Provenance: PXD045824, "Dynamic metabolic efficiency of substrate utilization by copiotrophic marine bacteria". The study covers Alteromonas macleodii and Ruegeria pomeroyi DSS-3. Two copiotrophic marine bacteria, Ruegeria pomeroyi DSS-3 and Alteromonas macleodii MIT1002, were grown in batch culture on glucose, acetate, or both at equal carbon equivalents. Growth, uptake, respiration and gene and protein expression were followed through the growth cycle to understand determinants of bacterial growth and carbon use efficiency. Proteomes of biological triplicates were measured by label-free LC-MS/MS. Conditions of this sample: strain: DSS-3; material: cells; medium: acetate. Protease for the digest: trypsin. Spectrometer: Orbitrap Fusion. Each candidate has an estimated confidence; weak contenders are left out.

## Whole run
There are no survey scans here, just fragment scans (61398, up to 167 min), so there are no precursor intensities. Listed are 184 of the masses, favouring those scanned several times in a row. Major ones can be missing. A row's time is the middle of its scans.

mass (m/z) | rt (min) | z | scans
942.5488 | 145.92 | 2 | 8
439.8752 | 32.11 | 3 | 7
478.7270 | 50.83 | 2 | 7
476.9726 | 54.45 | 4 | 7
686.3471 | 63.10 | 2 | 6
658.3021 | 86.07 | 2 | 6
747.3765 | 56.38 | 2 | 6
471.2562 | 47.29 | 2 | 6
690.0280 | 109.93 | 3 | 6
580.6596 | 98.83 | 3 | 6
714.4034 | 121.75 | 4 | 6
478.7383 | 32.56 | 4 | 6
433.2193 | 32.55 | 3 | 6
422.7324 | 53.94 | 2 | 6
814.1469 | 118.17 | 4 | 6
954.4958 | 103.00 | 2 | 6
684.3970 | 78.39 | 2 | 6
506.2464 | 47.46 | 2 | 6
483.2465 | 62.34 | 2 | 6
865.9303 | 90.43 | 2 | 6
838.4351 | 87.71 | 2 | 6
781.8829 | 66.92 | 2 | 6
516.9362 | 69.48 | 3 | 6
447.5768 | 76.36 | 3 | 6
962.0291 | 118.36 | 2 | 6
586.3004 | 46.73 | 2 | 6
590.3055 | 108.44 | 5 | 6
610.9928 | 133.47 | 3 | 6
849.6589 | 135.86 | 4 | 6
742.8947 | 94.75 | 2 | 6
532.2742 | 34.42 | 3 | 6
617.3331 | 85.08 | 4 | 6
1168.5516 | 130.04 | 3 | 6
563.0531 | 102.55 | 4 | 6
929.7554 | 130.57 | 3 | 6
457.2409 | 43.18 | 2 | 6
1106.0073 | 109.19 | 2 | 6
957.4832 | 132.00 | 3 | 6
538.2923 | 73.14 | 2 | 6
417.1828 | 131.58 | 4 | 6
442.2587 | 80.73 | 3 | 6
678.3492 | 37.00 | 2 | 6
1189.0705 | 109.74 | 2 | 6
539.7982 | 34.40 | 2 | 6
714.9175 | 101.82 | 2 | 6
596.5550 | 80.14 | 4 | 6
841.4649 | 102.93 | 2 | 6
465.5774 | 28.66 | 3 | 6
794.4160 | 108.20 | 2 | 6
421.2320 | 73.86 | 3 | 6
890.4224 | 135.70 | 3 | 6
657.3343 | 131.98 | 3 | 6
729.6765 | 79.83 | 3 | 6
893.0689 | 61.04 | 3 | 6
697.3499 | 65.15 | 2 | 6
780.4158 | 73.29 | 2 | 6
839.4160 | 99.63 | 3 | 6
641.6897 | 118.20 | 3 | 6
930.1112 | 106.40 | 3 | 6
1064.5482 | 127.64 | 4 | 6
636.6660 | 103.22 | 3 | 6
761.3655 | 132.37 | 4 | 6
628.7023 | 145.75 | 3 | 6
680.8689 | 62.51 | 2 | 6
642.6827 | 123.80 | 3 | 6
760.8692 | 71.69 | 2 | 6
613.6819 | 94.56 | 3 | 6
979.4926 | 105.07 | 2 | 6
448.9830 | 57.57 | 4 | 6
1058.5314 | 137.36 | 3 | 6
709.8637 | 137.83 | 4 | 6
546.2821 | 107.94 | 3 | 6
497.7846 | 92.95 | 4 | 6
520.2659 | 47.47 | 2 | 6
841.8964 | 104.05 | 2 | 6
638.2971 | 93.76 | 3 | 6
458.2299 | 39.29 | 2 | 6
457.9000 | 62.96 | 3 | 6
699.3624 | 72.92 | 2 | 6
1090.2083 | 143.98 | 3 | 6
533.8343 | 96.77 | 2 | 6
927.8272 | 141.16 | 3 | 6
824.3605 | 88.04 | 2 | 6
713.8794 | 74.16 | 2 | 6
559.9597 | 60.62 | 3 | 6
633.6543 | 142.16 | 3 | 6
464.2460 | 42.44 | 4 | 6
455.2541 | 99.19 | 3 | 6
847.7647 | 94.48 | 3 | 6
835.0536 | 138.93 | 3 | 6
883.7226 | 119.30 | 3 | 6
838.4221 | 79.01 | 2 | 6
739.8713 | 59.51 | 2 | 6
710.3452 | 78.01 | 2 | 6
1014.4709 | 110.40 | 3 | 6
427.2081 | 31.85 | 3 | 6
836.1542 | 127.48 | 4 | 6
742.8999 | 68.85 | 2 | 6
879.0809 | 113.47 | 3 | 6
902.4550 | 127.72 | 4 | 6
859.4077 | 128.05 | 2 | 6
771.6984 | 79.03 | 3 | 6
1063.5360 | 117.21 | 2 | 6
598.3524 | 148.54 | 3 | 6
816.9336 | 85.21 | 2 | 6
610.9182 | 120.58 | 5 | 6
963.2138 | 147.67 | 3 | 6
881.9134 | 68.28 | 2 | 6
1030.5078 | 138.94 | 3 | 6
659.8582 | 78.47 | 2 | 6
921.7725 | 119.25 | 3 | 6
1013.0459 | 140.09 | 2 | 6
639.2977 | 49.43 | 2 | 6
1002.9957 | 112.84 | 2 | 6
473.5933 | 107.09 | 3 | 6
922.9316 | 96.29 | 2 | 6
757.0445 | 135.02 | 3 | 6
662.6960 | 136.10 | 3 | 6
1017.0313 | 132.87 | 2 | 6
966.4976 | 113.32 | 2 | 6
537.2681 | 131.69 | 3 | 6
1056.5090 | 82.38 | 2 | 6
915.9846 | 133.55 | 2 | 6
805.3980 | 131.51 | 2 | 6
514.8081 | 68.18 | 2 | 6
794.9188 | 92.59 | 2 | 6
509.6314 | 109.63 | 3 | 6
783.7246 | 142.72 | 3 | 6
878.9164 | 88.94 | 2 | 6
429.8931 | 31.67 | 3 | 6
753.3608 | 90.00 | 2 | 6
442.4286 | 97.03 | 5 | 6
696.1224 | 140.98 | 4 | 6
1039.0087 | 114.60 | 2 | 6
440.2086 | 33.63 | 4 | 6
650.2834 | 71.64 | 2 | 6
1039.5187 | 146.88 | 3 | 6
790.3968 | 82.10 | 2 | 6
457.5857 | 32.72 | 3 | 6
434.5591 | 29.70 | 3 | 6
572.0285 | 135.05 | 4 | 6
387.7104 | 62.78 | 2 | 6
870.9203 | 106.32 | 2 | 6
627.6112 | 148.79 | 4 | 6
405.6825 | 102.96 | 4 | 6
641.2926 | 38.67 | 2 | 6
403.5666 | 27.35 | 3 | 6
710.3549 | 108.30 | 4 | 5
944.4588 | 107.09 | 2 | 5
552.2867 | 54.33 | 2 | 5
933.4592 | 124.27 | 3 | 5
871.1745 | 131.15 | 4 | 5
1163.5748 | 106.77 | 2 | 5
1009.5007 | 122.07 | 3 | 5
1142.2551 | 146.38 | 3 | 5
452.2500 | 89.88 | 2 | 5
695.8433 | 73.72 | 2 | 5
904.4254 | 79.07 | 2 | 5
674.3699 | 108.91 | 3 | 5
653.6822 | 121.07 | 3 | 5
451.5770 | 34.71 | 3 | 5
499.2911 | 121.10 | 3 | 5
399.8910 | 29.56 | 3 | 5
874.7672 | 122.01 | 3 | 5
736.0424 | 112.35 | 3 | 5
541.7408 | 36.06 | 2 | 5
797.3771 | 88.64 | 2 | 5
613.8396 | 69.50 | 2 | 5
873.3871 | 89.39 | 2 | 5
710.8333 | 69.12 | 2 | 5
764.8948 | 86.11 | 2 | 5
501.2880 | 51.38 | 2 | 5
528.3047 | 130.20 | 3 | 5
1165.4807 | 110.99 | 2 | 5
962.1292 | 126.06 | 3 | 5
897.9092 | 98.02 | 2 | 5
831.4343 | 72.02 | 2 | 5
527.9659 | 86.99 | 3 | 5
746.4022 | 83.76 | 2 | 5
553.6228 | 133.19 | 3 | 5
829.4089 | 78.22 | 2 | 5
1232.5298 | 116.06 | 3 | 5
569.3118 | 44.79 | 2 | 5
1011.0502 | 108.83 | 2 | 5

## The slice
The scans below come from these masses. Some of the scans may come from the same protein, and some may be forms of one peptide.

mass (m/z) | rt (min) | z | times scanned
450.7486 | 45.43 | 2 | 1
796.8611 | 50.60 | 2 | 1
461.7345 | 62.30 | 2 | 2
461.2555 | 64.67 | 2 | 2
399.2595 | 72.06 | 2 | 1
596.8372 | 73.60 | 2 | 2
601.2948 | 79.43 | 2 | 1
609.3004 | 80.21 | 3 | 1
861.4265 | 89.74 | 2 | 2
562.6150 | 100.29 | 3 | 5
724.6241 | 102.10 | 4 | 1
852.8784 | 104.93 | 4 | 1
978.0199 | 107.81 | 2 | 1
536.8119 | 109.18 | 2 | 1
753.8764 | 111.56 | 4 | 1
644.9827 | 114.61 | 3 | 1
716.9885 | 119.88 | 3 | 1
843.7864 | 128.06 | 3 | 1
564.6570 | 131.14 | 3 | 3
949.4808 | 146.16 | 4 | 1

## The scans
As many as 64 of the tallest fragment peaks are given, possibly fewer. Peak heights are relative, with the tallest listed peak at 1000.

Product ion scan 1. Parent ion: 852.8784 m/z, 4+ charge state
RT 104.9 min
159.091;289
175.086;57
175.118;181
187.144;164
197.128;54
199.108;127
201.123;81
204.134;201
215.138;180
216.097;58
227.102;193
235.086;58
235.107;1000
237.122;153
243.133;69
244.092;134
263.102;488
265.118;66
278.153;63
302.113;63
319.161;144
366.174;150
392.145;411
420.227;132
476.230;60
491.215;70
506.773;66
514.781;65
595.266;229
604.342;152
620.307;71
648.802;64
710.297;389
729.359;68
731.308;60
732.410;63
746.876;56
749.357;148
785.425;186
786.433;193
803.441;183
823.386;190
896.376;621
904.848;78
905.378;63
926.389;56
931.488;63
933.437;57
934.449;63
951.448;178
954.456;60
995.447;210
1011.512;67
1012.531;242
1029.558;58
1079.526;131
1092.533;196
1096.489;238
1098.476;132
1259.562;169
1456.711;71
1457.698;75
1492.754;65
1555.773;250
Interpreted peaks: none
Candidate sequences: none found

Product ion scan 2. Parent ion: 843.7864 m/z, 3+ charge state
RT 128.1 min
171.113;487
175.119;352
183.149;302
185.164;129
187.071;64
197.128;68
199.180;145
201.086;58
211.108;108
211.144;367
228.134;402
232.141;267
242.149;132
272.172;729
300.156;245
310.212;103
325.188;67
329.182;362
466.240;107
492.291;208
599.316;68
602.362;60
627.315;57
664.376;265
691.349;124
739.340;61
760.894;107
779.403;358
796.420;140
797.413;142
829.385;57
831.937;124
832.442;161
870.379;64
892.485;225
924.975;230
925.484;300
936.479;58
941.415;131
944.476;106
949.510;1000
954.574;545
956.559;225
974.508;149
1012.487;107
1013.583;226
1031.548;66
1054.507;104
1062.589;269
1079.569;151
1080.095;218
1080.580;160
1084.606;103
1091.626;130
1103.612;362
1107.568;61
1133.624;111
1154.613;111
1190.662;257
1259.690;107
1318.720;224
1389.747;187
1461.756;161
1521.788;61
Interpreted peaks:
171.113	b2
175.119	y1
300.156	b3
310.212	PLV internal
602.362	y6
760.894	y15^2+
796.420	y16^2+
831.937	y17^2+
832.442	y17^2+ iso1
924.975	y18^2+
925.484	y18^2+ iso1
954.574	y10
974.508	y19^2+
1079.569	y21^2+
1091.626	y11
1259.690	y12-H2O
Candidate sequences:
- GLEAPLVWAAGEGWHPGVVGIVASR picked at isotope +1 [99%]
Source protein: Single-stranded-DNA-specific exonuclease RecJ (recJ, A0A850LJE5)

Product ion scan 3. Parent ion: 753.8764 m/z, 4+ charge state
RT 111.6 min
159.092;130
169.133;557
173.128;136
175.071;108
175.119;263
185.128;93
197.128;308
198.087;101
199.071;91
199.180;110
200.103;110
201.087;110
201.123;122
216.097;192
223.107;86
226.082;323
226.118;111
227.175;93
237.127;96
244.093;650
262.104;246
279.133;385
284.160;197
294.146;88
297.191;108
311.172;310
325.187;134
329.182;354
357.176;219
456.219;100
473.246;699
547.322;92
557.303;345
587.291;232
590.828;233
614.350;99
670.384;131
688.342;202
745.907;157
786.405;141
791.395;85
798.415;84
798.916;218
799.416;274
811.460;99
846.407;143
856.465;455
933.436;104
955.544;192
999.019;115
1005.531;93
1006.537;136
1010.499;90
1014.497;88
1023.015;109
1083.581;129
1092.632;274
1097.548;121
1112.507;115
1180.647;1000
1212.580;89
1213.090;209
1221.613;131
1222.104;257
Interpreted peaks:
175.071	b2
175.119	y1
237.127	y4^2+
244.093	b3-H2O
262.104	b3
284.160	PVS internal
294.146	y5^2+
357.176	b4-H2O
456.219	y4-NH3
473.246	y4
587.291	y5
688.342	y6
846.407	y8
933.436	y9
1014.497	y19-NH3^2+
1023.015	y19^2+
1213.090	y22-NH3^2+
Candidate sequences:
- SSSLPVSYFDVELRPISTTSGTTNPSNR [90%]
Source protein: Lipoprotein (SPO0504, Q5LW39)

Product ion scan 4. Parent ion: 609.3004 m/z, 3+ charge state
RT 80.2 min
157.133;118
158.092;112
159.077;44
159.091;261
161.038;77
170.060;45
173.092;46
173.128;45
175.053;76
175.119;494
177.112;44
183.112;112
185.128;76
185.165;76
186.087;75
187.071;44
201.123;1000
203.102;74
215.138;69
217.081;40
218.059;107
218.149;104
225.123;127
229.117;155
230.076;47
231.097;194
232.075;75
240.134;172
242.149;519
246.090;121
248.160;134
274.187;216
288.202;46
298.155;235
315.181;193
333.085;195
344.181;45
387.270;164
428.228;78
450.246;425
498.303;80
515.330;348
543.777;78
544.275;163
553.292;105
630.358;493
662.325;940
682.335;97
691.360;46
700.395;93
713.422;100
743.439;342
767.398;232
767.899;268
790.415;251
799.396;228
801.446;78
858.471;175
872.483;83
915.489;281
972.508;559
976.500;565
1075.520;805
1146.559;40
Interpreted peaks: none
Candidate sequences: not identified
Seems to contain ions of: TELATPTDVLR, charge 2, m/z 608.33; its peaks: y1 175.119, b2 231.097, y2 288.202, b3 344.181, y3 387.270, y6 700.395, y7 801.446, y8 872.483

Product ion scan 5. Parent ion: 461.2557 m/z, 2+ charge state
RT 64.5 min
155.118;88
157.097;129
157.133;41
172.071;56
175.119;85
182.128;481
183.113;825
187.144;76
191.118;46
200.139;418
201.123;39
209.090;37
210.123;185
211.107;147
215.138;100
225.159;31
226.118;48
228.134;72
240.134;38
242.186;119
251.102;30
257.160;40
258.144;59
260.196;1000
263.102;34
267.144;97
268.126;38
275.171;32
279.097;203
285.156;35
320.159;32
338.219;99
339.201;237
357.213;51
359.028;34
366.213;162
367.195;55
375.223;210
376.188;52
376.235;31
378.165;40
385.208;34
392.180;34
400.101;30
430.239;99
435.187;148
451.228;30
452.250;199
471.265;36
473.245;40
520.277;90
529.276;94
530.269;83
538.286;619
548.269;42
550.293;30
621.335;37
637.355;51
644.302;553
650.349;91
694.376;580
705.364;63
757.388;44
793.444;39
Interpreted peaks:
157.097	VG internal
200.139	a2
210.123	b2-H2O
211.107	b2-NH3
228.134	b2
242.186	y2-H2O
251.102	YD-CO internal
257.160	a3
260.196	y2
267.144	b3-H2O
268.126	b3-NH3
279.097	YD internal
285.156	b3
320.159	GVY internal
357.213	y3-H2O
366.213	b4-H2O
367.195	b4-NH3
375.223	y3
378.165	VYD internal
392.180	YDL internal
435.187	GVYD internal
452.250	parent-H2O^2+
520.277	y4-H2O
529.276	b5-H2O
538.286	y4
637.355	y5
644.302	b6-H2O
694.376	y6
757.388	b7-H2O
793.444	y7
Candidate sequences:
- QVGVYDLK [99%]
Source protein: Lipoprotein (SPO0504, Q5LW39)

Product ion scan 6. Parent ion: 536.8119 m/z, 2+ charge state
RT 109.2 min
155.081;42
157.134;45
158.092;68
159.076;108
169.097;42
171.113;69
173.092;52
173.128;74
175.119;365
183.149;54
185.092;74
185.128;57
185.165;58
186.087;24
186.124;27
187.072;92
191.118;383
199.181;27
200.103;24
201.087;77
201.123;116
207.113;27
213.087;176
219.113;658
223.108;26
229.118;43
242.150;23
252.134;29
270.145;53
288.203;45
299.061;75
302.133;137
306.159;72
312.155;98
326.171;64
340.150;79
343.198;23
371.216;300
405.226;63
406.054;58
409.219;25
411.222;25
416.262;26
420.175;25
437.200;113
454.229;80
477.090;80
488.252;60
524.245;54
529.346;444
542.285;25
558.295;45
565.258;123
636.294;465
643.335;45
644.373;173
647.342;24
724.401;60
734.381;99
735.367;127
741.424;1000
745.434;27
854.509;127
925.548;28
Interpreted peaks:
157.134	AL-CO internal
158.092	y1-NH3
175.119	y1
185.092	PD-CO internal
185.128	AL internal
191.118	a2
201.123	DL-CO internal
213.087	PD internal
219.113	b2
229.118	DL internal
242.150	LQ internal
288.203	y2
326.171	LPD internal
371.216	y6^2+
416.262	y3
454.229	PDLQ internal
529.346	y4
644.373	y5
724.401	y6-NH3
741.424	y6
854.509	y7
925.548	y8
Candidate sequences:
- FALPDLQIR [99%]
Source protein: Single-stranded-DNA-specific exonuclease RecJ (recJ, A0A850LJE5)

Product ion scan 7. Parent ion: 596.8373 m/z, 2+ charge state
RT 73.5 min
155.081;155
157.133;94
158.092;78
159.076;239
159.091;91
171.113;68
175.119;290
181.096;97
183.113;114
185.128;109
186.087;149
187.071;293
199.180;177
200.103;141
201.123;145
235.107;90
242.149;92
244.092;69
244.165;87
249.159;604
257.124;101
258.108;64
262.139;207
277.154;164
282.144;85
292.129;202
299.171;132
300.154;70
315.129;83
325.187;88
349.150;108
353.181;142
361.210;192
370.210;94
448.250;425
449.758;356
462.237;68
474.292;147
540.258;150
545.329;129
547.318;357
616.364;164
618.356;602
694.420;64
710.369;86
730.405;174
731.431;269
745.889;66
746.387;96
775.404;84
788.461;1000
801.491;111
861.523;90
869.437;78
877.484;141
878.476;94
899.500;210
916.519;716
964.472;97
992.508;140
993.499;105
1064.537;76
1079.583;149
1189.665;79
Interpreted peaks:
157.133	LA-CO internal
158.092	y1-NH3
171.113	GL internal
175.119	y1
185.128	LA internal
186.087	QG internal
242.149	GLA internal
249.159	a2
277.154	b2
292.129	YQ internal
299.171	QGL internal
349.150	YQG internal
370.210	QGLA internal
448.250	y4
449.758	y9-H2O^2+
462.237	b4
547.318	y5
618.356	y6
788.461	y8
899.500	y9-NH3
916.519	y9
1079.583	y10
Candidate sequences:
- IYQGLAVSVSR [99%]
Source protein: Lipoprotein (SPO0504, Q5LW39)
Further peaks fit a co-eluting peptide: GAADFNAALVDK, charge 2, m/z 596.30; its peaks: b3 200.103, y2 262.139, b4 315.129, y3 361.210, y4 474.292, y5 545.329, y6 616.364, y7 730.405, y9 992.508

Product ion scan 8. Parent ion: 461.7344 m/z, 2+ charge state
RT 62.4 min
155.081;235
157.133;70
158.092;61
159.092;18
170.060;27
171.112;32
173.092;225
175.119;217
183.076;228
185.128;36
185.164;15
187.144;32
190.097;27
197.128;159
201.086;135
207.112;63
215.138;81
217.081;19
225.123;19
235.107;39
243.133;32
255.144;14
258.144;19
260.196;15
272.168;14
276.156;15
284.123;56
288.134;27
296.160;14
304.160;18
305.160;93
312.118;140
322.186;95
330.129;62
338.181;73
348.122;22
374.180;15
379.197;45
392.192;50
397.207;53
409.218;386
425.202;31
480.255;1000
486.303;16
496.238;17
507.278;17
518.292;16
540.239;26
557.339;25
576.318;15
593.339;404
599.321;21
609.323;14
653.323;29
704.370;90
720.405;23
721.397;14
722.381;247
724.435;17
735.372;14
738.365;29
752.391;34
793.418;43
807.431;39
Interpreted peaks:
157.133	IA-CO internal
158.092	y1-NH3
173.092	a2
175.119	y1
183.076	b2-H2O
185.128	IA internal
201.086	b2
207.112	SF-CO internal
215.138	EI-CO internal
225.123	EI-H2O internal
235.107	SF internal
243.133	EI internal
305.160	y2-NH3
312.118	b3-H2O
322.186	y2
330.129	b3
392.192	y3-NH3
409.218	y3
425.202	b4-H2O
480.255	y4
496.238	b5-H2O
576.318	y5-NH3
593.339	y5
704.370	y6-H2O
722.381	y6
793.418	y7
Candidate sequences:
- EAEIASFR [99%]
Source protein: Lipoprotein (SPO0504, Q5LW39)

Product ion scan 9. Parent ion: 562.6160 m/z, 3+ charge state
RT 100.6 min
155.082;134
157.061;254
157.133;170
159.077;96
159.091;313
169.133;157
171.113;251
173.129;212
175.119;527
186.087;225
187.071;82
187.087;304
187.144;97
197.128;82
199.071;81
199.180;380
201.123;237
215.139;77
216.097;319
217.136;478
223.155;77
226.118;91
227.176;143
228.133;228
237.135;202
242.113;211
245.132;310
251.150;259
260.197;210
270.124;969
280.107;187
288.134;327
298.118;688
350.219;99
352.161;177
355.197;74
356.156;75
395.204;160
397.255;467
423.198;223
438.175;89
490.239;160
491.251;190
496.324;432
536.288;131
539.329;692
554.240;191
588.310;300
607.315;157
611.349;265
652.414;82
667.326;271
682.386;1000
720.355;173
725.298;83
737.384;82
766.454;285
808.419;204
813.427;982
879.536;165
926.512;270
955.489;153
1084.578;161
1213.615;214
Interpreted peaks:
159.091	imm. W
260.197	y2
288.134	a2
298.118	b2-H2O
350.219	VHL internal
352.161	DVH internal
397.255	y3
423.198	ADVH internal
496.324	y4
611.349	y5
682.386	y6
813.427	y7
926.512	y8
1084.578	y10
Candidate sequences:
- EWANTGTIMADVHLK [99%]
Source protein: Lipoprotein (SPO0504, Q5LW39)

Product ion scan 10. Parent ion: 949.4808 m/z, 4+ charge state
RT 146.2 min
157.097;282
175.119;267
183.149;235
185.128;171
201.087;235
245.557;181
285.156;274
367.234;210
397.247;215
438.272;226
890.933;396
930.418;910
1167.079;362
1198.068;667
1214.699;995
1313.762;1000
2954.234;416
Interpreted peaks: none
Candidate sequences: none found

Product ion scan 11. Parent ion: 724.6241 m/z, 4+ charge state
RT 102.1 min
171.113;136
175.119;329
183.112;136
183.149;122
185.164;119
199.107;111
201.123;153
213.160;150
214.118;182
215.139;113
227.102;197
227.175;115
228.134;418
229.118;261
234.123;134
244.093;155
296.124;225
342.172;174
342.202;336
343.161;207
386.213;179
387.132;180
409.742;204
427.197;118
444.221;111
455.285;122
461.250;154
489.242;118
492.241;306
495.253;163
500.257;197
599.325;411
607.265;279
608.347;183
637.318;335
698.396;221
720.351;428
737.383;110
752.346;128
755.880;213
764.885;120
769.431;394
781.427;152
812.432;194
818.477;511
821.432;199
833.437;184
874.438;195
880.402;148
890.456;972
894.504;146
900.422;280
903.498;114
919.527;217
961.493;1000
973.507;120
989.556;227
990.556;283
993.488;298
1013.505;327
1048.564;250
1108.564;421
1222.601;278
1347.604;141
Interpreted peaks:
175.119	y1
244.093	b3
343.161	b4
386.213	y3
500.257	y4
599.325	y5
698.396	y6
755.880	b15-H2O^2+
764.885	b15^2+
769.431	y7
812.432	b16-H2O^2+
821.432	b16^2+
Candidate sequences:
- GADVIVLDHHLGAETLPEC(cam)VAVVNPNR [90%]
Source protein: Single-stranded-DNA-specific exonuclease RecJ (recJ, A0A850LJE5)
Further peaks fit a co-eluting peptide: LNNFAGLLDSTER, charge 2, m/z 725.37; its peaks: b2 228.134, b4 489.242, y4 492.241, y5 607.265, y6 720.351, y7 833.437, y8 890.456, y9 961.493, y10 1108.564, y11 1222.601

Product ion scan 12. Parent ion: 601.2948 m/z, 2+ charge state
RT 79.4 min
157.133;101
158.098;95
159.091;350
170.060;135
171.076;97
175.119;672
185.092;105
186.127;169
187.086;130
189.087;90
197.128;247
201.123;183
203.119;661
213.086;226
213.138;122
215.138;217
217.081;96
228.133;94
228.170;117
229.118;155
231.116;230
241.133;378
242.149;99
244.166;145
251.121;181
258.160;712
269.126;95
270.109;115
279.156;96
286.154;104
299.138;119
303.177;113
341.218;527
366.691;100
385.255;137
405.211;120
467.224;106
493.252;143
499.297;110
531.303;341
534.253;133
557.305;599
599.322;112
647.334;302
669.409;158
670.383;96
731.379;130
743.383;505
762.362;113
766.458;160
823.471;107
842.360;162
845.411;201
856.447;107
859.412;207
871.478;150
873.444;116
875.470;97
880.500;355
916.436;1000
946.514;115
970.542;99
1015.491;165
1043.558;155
Interpreted peaks:
159.091	imm. W
175.119	y1
258.160	a2
270.109	GPD internal
286.154	b2
405.211	y3
534.253	y4
647.334	y5
762.362	y6
859.412	y7
916.436	y8
1015.491	y9
Candidate sequences:
- WVGPDLETER [99%]
Source protein: Single-stranded-DNA-specific exonuclease RecJ (recJ, A0A850LJE5)
Further peaks fit a co-eluting peptide: IDLHSGHYGGPGLNPLR, charge 3, m/z 601.65; its peaks: b2 229.118, y3 385.255, y4 499.297, y7 766.458, y9 880.500, y10 1043.558

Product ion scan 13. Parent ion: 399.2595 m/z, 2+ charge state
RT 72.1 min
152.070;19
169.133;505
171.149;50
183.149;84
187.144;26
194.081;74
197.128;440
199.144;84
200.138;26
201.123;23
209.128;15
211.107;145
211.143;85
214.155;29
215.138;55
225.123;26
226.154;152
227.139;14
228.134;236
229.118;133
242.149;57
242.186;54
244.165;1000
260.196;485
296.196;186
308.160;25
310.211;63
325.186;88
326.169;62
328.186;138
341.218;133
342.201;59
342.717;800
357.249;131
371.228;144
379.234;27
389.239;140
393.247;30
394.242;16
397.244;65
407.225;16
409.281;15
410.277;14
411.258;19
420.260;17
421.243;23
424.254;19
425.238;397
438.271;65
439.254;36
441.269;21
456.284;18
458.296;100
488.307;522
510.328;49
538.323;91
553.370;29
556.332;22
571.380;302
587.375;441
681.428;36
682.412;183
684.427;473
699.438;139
Interpreted peaks:
183.149	a2
211.143	b2
242.186	y2-H2O
260.196	y2
296.196	PVV internal
310.211	b3
328.186	VVE internal
342.201	VEL internal
342.717	y6^2+
371.228	y3-H2O
389.239	y3
409.281	b4
425.238	PVVE internal
441.269	VVEL internal
488.307	y4
510.328	a5
538.323	b5
587.375	y5
684.427	y6
Candidate sequences:
- IPVVELK [99%]
Source protein: Lipoprotein (SPO0504, Q5LW39)
Further peaks fit a co-eluting peptide: VQLTLPK, charge 2, m/z 399.76; its peaks: b2 228.134, y2 244.165, b3 341.218, y3 357.249, y4 458.296, y5 571.380, y6 699.438

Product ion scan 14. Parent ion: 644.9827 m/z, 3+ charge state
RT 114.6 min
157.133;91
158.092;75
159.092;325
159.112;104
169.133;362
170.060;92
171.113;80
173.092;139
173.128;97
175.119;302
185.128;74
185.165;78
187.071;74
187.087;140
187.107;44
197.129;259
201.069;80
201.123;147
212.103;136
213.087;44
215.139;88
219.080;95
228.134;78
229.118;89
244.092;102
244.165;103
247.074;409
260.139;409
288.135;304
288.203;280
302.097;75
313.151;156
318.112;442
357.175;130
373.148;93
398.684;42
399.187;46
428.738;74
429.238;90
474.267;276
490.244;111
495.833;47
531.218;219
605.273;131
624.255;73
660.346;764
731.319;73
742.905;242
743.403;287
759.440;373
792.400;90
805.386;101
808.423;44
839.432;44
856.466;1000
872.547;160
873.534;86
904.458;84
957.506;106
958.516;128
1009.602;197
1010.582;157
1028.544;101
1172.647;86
Interpreted peaks:
158.092	y1-NH3
175.119	y1
219.080	a2
247.074	b2
313.151	PNT internal
318.112	b3
531.218	b9^2+
742.905	y13^2+
743.403	y13^2+ iso1
759.440	y7
808.423	y14^2+
872.547	y8
1009.602	y9
1172.647	y10
Candidate sequences:
- MDAMPNTYHLGFLLGPR [90%]
- TWQDLC(cam)TATPVWGEIR [5%]
Source protein: Single-stranded-DNA-specific exonuclease RecJ (recJ, A0A850LJE5)

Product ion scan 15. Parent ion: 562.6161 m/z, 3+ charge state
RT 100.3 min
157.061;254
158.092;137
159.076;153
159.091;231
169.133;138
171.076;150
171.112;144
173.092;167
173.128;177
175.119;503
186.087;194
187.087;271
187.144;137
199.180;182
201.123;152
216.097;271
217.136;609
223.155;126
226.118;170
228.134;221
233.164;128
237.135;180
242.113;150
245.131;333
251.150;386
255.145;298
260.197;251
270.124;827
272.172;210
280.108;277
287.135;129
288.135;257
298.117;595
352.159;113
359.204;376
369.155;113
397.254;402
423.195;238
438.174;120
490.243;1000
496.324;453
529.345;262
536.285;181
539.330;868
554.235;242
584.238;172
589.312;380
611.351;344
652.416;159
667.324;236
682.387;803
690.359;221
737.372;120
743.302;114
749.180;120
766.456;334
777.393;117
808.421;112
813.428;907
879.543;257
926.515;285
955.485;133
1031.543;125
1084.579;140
The same precursor as scan 9 and at about the same time. The peaks in common include that scan's y2, y3, y4, y5, y6, y7, y8 and y10.
Interpreted peaks:
159.091	imm. W
260.197	y2
287.135	ANT internal
288.135	a2
298.117	b2-H2O
352.159	DVH internal
369.155	b3-H2O
397.254	y3
423.195	ADVH internal
496.324	y4
611.351	y5
682.387	y6
743.302	b7-NH3
813.428	y7
926.515	y8
1084.579	y10
Candidate sequences:
- EWANTGTIMADVHLK [99%]
Source protein: Lipoprotein (SPO0504, Q5LW39)

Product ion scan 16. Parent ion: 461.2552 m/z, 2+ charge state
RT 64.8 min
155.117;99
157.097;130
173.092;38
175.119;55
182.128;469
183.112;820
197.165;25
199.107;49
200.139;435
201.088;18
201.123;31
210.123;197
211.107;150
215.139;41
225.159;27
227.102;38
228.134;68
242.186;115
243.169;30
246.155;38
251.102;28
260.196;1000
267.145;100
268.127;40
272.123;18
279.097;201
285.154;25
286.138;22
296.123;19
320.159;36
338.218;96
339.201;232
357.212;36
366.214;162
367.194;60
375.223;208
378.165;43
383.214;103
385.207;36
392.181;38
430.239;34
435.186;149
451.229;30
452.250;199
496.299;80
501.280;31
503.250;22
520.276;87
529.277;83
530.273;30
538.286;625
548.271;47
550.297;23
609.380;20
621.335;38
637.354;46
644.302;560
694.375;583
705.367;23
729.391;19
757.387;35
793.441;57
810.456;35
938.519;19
The same precursor as scan 5 and at about the same time. Shared peaks include that scan's b2, b3, y2, y3, y4, y5, y6 and y7.
Interpreted peaks:
157.097	VG internal
200.139	a2
210.123	b2-H2O
211.107	b2-NH3
228.134	b2
242.186	y2-H2O
243.169	y2-NH3
251.102	YD-CO internal
260.196	y2
267.145	b3-H2O
268.127	b3-NH3
279.097	YD internal
285.154	b3
320.159	GVY internal
357.212	y3-H2O
366.214	b4-H2O
367.194	b4-NH3
375.223	y3
378.165	VYD internal
392.181	YDL internal
435.186	GVYD internal
452.250	parent-H2O^2+
520.276	y4-H2O
529.277	b5-H2O
538.286	y4
637.354	y5
644.302	b6-H2O
694.375	y6
757.387	b7-H2O
793.441	y7
Candidate sequences:
- QVGVYDLK [99%]
Source protein: Lipoprotein (SPO0504, Q5LW39)

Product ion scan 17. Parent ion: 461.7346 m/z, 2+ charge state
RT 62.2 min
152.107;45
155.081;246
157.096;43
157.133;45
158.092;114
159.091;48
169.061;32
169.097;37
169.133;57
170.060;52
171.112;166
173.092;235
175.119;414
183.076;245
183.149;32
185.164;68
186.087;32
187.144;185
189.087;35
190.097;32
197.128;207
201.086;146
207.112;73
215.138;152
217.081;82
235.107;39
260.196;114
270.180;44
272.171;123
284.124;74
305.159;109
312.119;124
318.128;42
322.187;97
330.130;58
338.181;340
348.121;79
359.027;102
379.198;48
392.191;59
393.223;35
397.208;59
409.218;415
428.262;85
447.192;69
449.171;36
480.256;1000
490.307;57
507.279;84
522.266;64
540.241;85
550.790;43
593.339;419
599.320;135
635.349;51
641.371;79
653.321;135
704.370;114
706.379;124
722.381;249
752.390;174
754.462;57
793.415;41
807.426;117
The same precursor as scan 8 and at about the same time. Shared peaks include that scan's b3, y1, y2, y3, y4, y5, y6 and y7.
Interpreted peaks:
158.092	y1-NH3
173.092	a2
175.119	y1
183.076	b2-H2O
201.086	b2
207.112	SF-CO internal
235.107	SF internal
305.159	y2-NH3
312.119	b3-H2O
322.187	y2
330.130	b3
392.191	y3-NH3
409.218	y3
480.256	y4
593.339	y5
704.370	y6-H2O
722.381	y6
793.415	y7
Candidate sequences:
- EAEIASFR [99%]
Source protein: Lipoprotein (SPO0504, Q5LW39)

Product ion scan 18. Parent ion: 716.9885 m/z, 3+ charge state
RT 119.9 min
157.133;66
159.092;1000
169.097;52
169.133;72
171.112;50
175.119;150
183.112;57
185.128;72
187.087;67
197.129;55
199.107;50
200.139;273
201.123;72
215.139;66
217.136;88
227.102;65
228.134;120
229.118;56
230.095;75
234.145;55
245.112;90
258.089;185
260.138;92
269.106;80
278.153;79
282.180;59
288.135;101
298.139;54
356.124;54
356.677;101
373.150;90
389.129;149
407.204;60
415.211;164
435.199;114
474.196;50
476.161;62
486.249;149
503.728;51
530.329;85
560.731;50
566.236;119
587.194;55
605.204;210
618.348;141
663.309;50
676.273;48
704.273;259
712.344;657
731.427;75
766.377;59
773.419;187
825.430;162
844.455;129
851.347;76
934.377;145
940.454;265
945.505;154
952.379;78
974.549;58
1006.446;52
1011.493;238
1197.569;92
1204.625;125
Interpreted peaks: none
Candidate sequences: no reliable match

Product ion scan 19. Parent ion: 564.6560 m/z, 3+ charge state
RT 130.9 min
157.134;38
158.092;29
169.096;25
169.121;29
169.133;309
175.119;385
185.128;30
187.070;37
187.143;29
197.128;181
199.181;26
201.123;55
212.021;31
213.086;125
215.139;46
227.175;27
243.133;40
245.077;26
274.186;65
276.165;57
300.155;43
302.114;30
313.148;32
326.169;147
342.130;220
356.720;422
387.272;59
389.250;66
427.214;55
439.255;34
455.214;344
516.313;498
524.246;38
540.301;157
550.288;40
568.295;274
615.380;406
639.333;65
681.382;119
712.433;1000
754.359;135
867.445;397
Interpreted peaks:
157.134	LA-CO internal
158.092	y1-NH3
169.133	PV-CO internal
175.119	y1
185.128	LA internal
187.070	AD internal
197.128	PV internal
199.181	IL-CO internal
213.086	PD internal
215.139	EI-CO internal
227.175	IL internal
243.133	EI internal
245.077	DE internal
274.186	y2
300.155	LAD internal
326.169	b3
342.130	PDE internal
356.720	y6^2+
387.272	y3
439.255	IPVE internal
455.214	b4
516.313	y4
540.301	a5
550.288	b5-H2O
568.295	b5
615.380	y5
639.333	PDEILA internal
681.382	b6
712.433	y6
867.445	b8
Candidate sequences:
- IPDEILADIPVELVR [99%]
Source protein: Lipoprotein (SPO0504, Q5LW39)

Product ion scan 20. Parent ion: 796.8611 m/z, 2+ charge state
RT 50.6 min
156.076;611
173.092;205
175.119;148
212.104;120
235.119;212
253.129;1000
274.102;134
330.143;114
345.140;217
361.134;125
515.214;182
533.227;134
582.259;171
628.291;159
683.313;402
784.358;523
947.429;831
Interpreted peaks: none
Candidate sequences: no reliable match

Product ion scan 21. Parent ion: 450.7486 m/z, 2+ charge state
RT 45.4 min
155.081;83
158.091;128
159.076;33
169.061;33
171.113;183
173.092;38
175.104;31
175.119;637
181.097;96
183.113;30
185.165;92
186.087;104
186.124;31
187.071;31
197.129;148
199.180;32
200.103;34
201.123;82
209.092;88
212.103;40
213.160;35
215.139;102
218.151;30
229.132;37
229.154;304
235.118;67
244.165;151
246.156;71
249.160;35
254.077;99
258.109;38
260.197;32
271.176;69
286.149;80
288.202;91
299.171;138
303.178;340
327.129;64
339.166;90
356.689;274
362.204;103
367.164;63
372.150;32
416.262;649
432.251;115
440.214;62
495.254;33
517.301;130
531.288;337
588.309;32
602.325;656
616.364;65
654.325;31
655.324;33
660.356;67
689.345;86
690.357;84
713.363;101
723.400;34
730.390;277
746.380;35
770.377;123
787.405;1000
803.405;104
Interpreted peaks:
158.091	y1-NH3
159.076	AD-CO internal
171.113	b2
175.119	y1
186.087	GQ internal
187.071	AD internal
200.103	QA internal
229.132	y2-NH3
246.156	y2
271.176	a3
286.149	y3-NH3
299.171	b3
303.178	y3
356.689	y7-H2O^2+
372.150	GQAD internal
416.262	y4
531.288	y5
602.325	y6
713.363	y7-NH3
730.390	y7
770.377	y8-NH3
787.405	y8
Candidate sequences:
- IGQADLGAR [99%]
Source protein: Single-stranded-DNA-specific exonuclease RecJ (recJ, A0A850LJE5)

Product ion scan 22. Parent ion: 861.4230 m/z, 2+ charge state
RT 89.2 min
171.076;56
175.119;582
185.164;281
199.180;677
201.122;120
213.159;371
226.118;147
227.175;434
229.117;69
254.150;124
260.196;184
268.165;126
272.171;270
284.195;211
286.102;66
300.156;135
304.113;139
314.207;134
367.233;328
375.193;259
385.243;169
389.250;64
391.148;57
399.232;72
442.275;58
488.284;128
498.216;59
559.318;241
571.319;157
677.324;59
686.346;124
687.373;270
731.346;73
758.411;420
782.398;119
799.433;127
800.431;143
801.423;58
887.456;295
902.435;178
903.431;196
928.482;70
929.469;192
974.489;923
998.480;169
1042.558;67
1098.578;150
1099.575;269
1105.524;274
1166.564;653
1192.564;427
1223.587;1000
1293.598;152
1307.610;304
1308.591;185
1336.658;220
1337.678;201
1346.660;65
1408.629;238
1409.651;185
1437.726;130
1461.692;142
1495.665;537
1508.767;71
Interpreted peaks:
175.119	y1
199.180	a2
201.122	LS internal
227.175	b2
286.102	STD-H2O internal
304.113	STD internal
314.207	b3
375.193	y3
391.148	STDS internal
488.284	y4
559.318	y5
687.373	y6
758.411	y7
887.456	y8
974.489	y9
1105.524	y10
1192.564	y11
1307.610	y12
1408.629	y13
1495.665	y14
Candidate sequences:
- LLSTDSMSEAQALAER [99%]
Source protein: Single-stranded-DNA-specific exonuclease RecJ (recJ, A0A850LJE5)
Further peaks fit a co-eluting peptide: IVATLGPASETYETIR, charge 2, m/z 860.96; its peaks: b2 213.159, b3 284.195, b4 385.243, y3 389.250, y6 782.398, y8 998.480, y10 1166.564, y11 1223.587, y13 1437.726

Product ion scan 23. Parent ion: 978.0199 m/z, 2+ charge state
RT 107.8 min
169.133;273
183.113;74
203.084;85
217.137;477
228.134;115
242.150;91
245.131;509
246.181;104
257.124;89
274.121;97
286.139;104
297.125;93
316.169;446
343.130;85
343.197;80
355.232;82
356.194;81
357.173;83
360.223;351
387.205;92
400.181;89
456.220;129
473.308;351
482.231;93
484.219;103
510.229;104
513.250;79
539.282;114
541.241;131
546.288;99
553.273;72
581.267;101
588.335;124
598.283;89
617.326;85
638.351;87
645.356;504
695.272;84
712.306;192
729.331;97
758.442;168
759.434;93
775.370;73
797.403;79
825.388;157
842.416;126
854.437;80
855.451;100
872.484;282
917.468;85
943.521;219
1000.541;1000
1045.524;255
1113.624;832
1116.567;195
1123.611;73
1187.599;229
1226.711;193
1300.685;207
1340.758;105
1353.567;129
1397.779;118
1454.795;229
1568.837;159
Interpreted peaks:
203.084	MA internal
217.137	a2
228.134	NI internal
245.131	b2
246.181	y2
257.124	AAN internal
274.121	MAA internal
286.139	IGD internal
316.169	b3
343.197	y3-NH3
355.232	ILGA internal
356.194	LGAN internal
360.223	y3
387.205	b4
400.181	NIGD internal
473.308	y4
484.219	b5-NH3
541.241	b6-NH3
588.335	y5
645.356	y6
712.306	b8-NH3
729.331	b8
758.442	y7
825.388	b9-NH3
842.416	b9
855.451	y8-NH3
872.484	y8
943.521	y9
1000.541	y10
1113.624	y11
1226.711	y12
1340.758	y13
1397.779	y14
1454.795	y15
1568.837	y16
Candidate sequences:
- IMAANGGNILGANIGDLNVK [99%]
Source protein: Lipoprotein (SPO0504, Q5LW39)
Further peaks fit a co-eluting peptide: ALGDVTVLAAGASAAAAGEAAAK, charge 2, m/z 978.52; its peaks: b3 242.150, y6 546.288, y7 617.326, y11 917.468, y13 1045.524, y14 1116.567, y15 1187.599, y16 1300.685

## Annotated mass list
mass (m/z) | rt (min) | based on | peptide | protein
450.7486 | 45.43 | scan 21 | IGQADLGAR | recJ
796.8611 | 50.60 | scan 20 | unlabelled | -
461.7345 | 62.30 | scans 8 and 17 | EAEIASFR | Lipoprotein (Q5LW39)
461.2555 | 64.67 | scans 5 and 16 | QVGVYDLK | Lipoprotein (Q5LW39)
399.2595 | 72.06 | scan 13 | IPVVELK | Lipoprotein (Q5LW39)
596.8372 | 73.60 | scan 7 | IYQGLAVSVSR | Lipoprotein (Q5LW39)
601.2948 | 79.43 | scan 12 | WVGPDLETER | recJ
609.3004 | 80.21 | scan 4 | unlabelled | -
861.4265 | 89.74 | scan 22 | LLSTDSMSEAQALAER | recJ
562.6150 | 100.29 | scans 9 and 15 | EWANTGTIMADVHLK | Lipoprotein (Q5LW39)
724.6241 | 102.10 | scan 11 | GADVIVLDHHLGAETLPEC(cam)VAVVNPNR | recJ
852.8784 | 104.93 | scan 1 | unlabelled | -
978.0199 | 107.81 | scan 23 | IMAANGGNILGANIGDLNVK | Lipoprotein (Q5LW39)
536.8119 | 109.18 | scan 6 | FALPDLQIR | recJ
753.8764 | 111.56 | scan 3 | SSSLPVSYFDVELRPISTTSGTTNPSNR | Lipoprotein (Q5LW39)
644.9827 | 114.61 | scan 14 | MDAMPNTYHLGFLLGPR | recJ
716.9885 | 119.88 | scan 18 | unlabelled | -
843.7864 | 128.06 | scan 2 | GLEAPLVWAAGEGWHPGVVGIVASR picked at isotope +1 | recJ
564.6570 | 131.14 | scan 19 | IPDEILADIPVELVR | Lipoprotein (Q5LW39)
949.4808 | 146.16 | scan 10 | unlabelled | -

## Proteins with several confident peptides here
- Scans 2, 6, 11, 12, 14, 21 and 22: 7 peptides of Single-stranded-DNA-specific exonuclease RecJ (recJ, A0A850LJE5). These scans cover residues 15-24, 166-192, 279-295, 302-326, 353-377 and 498-506 of its 579 residues.
- Scans 3, 5, 7, 8, 9, 13, 15, 16, 17, 19 and 23: 8 peptides of Lipoprotein (SPO0504, Q5LW39). These scans cover residues 25-32, 57-110, 142-149, 162-181 and 185-206 of its 207 residues.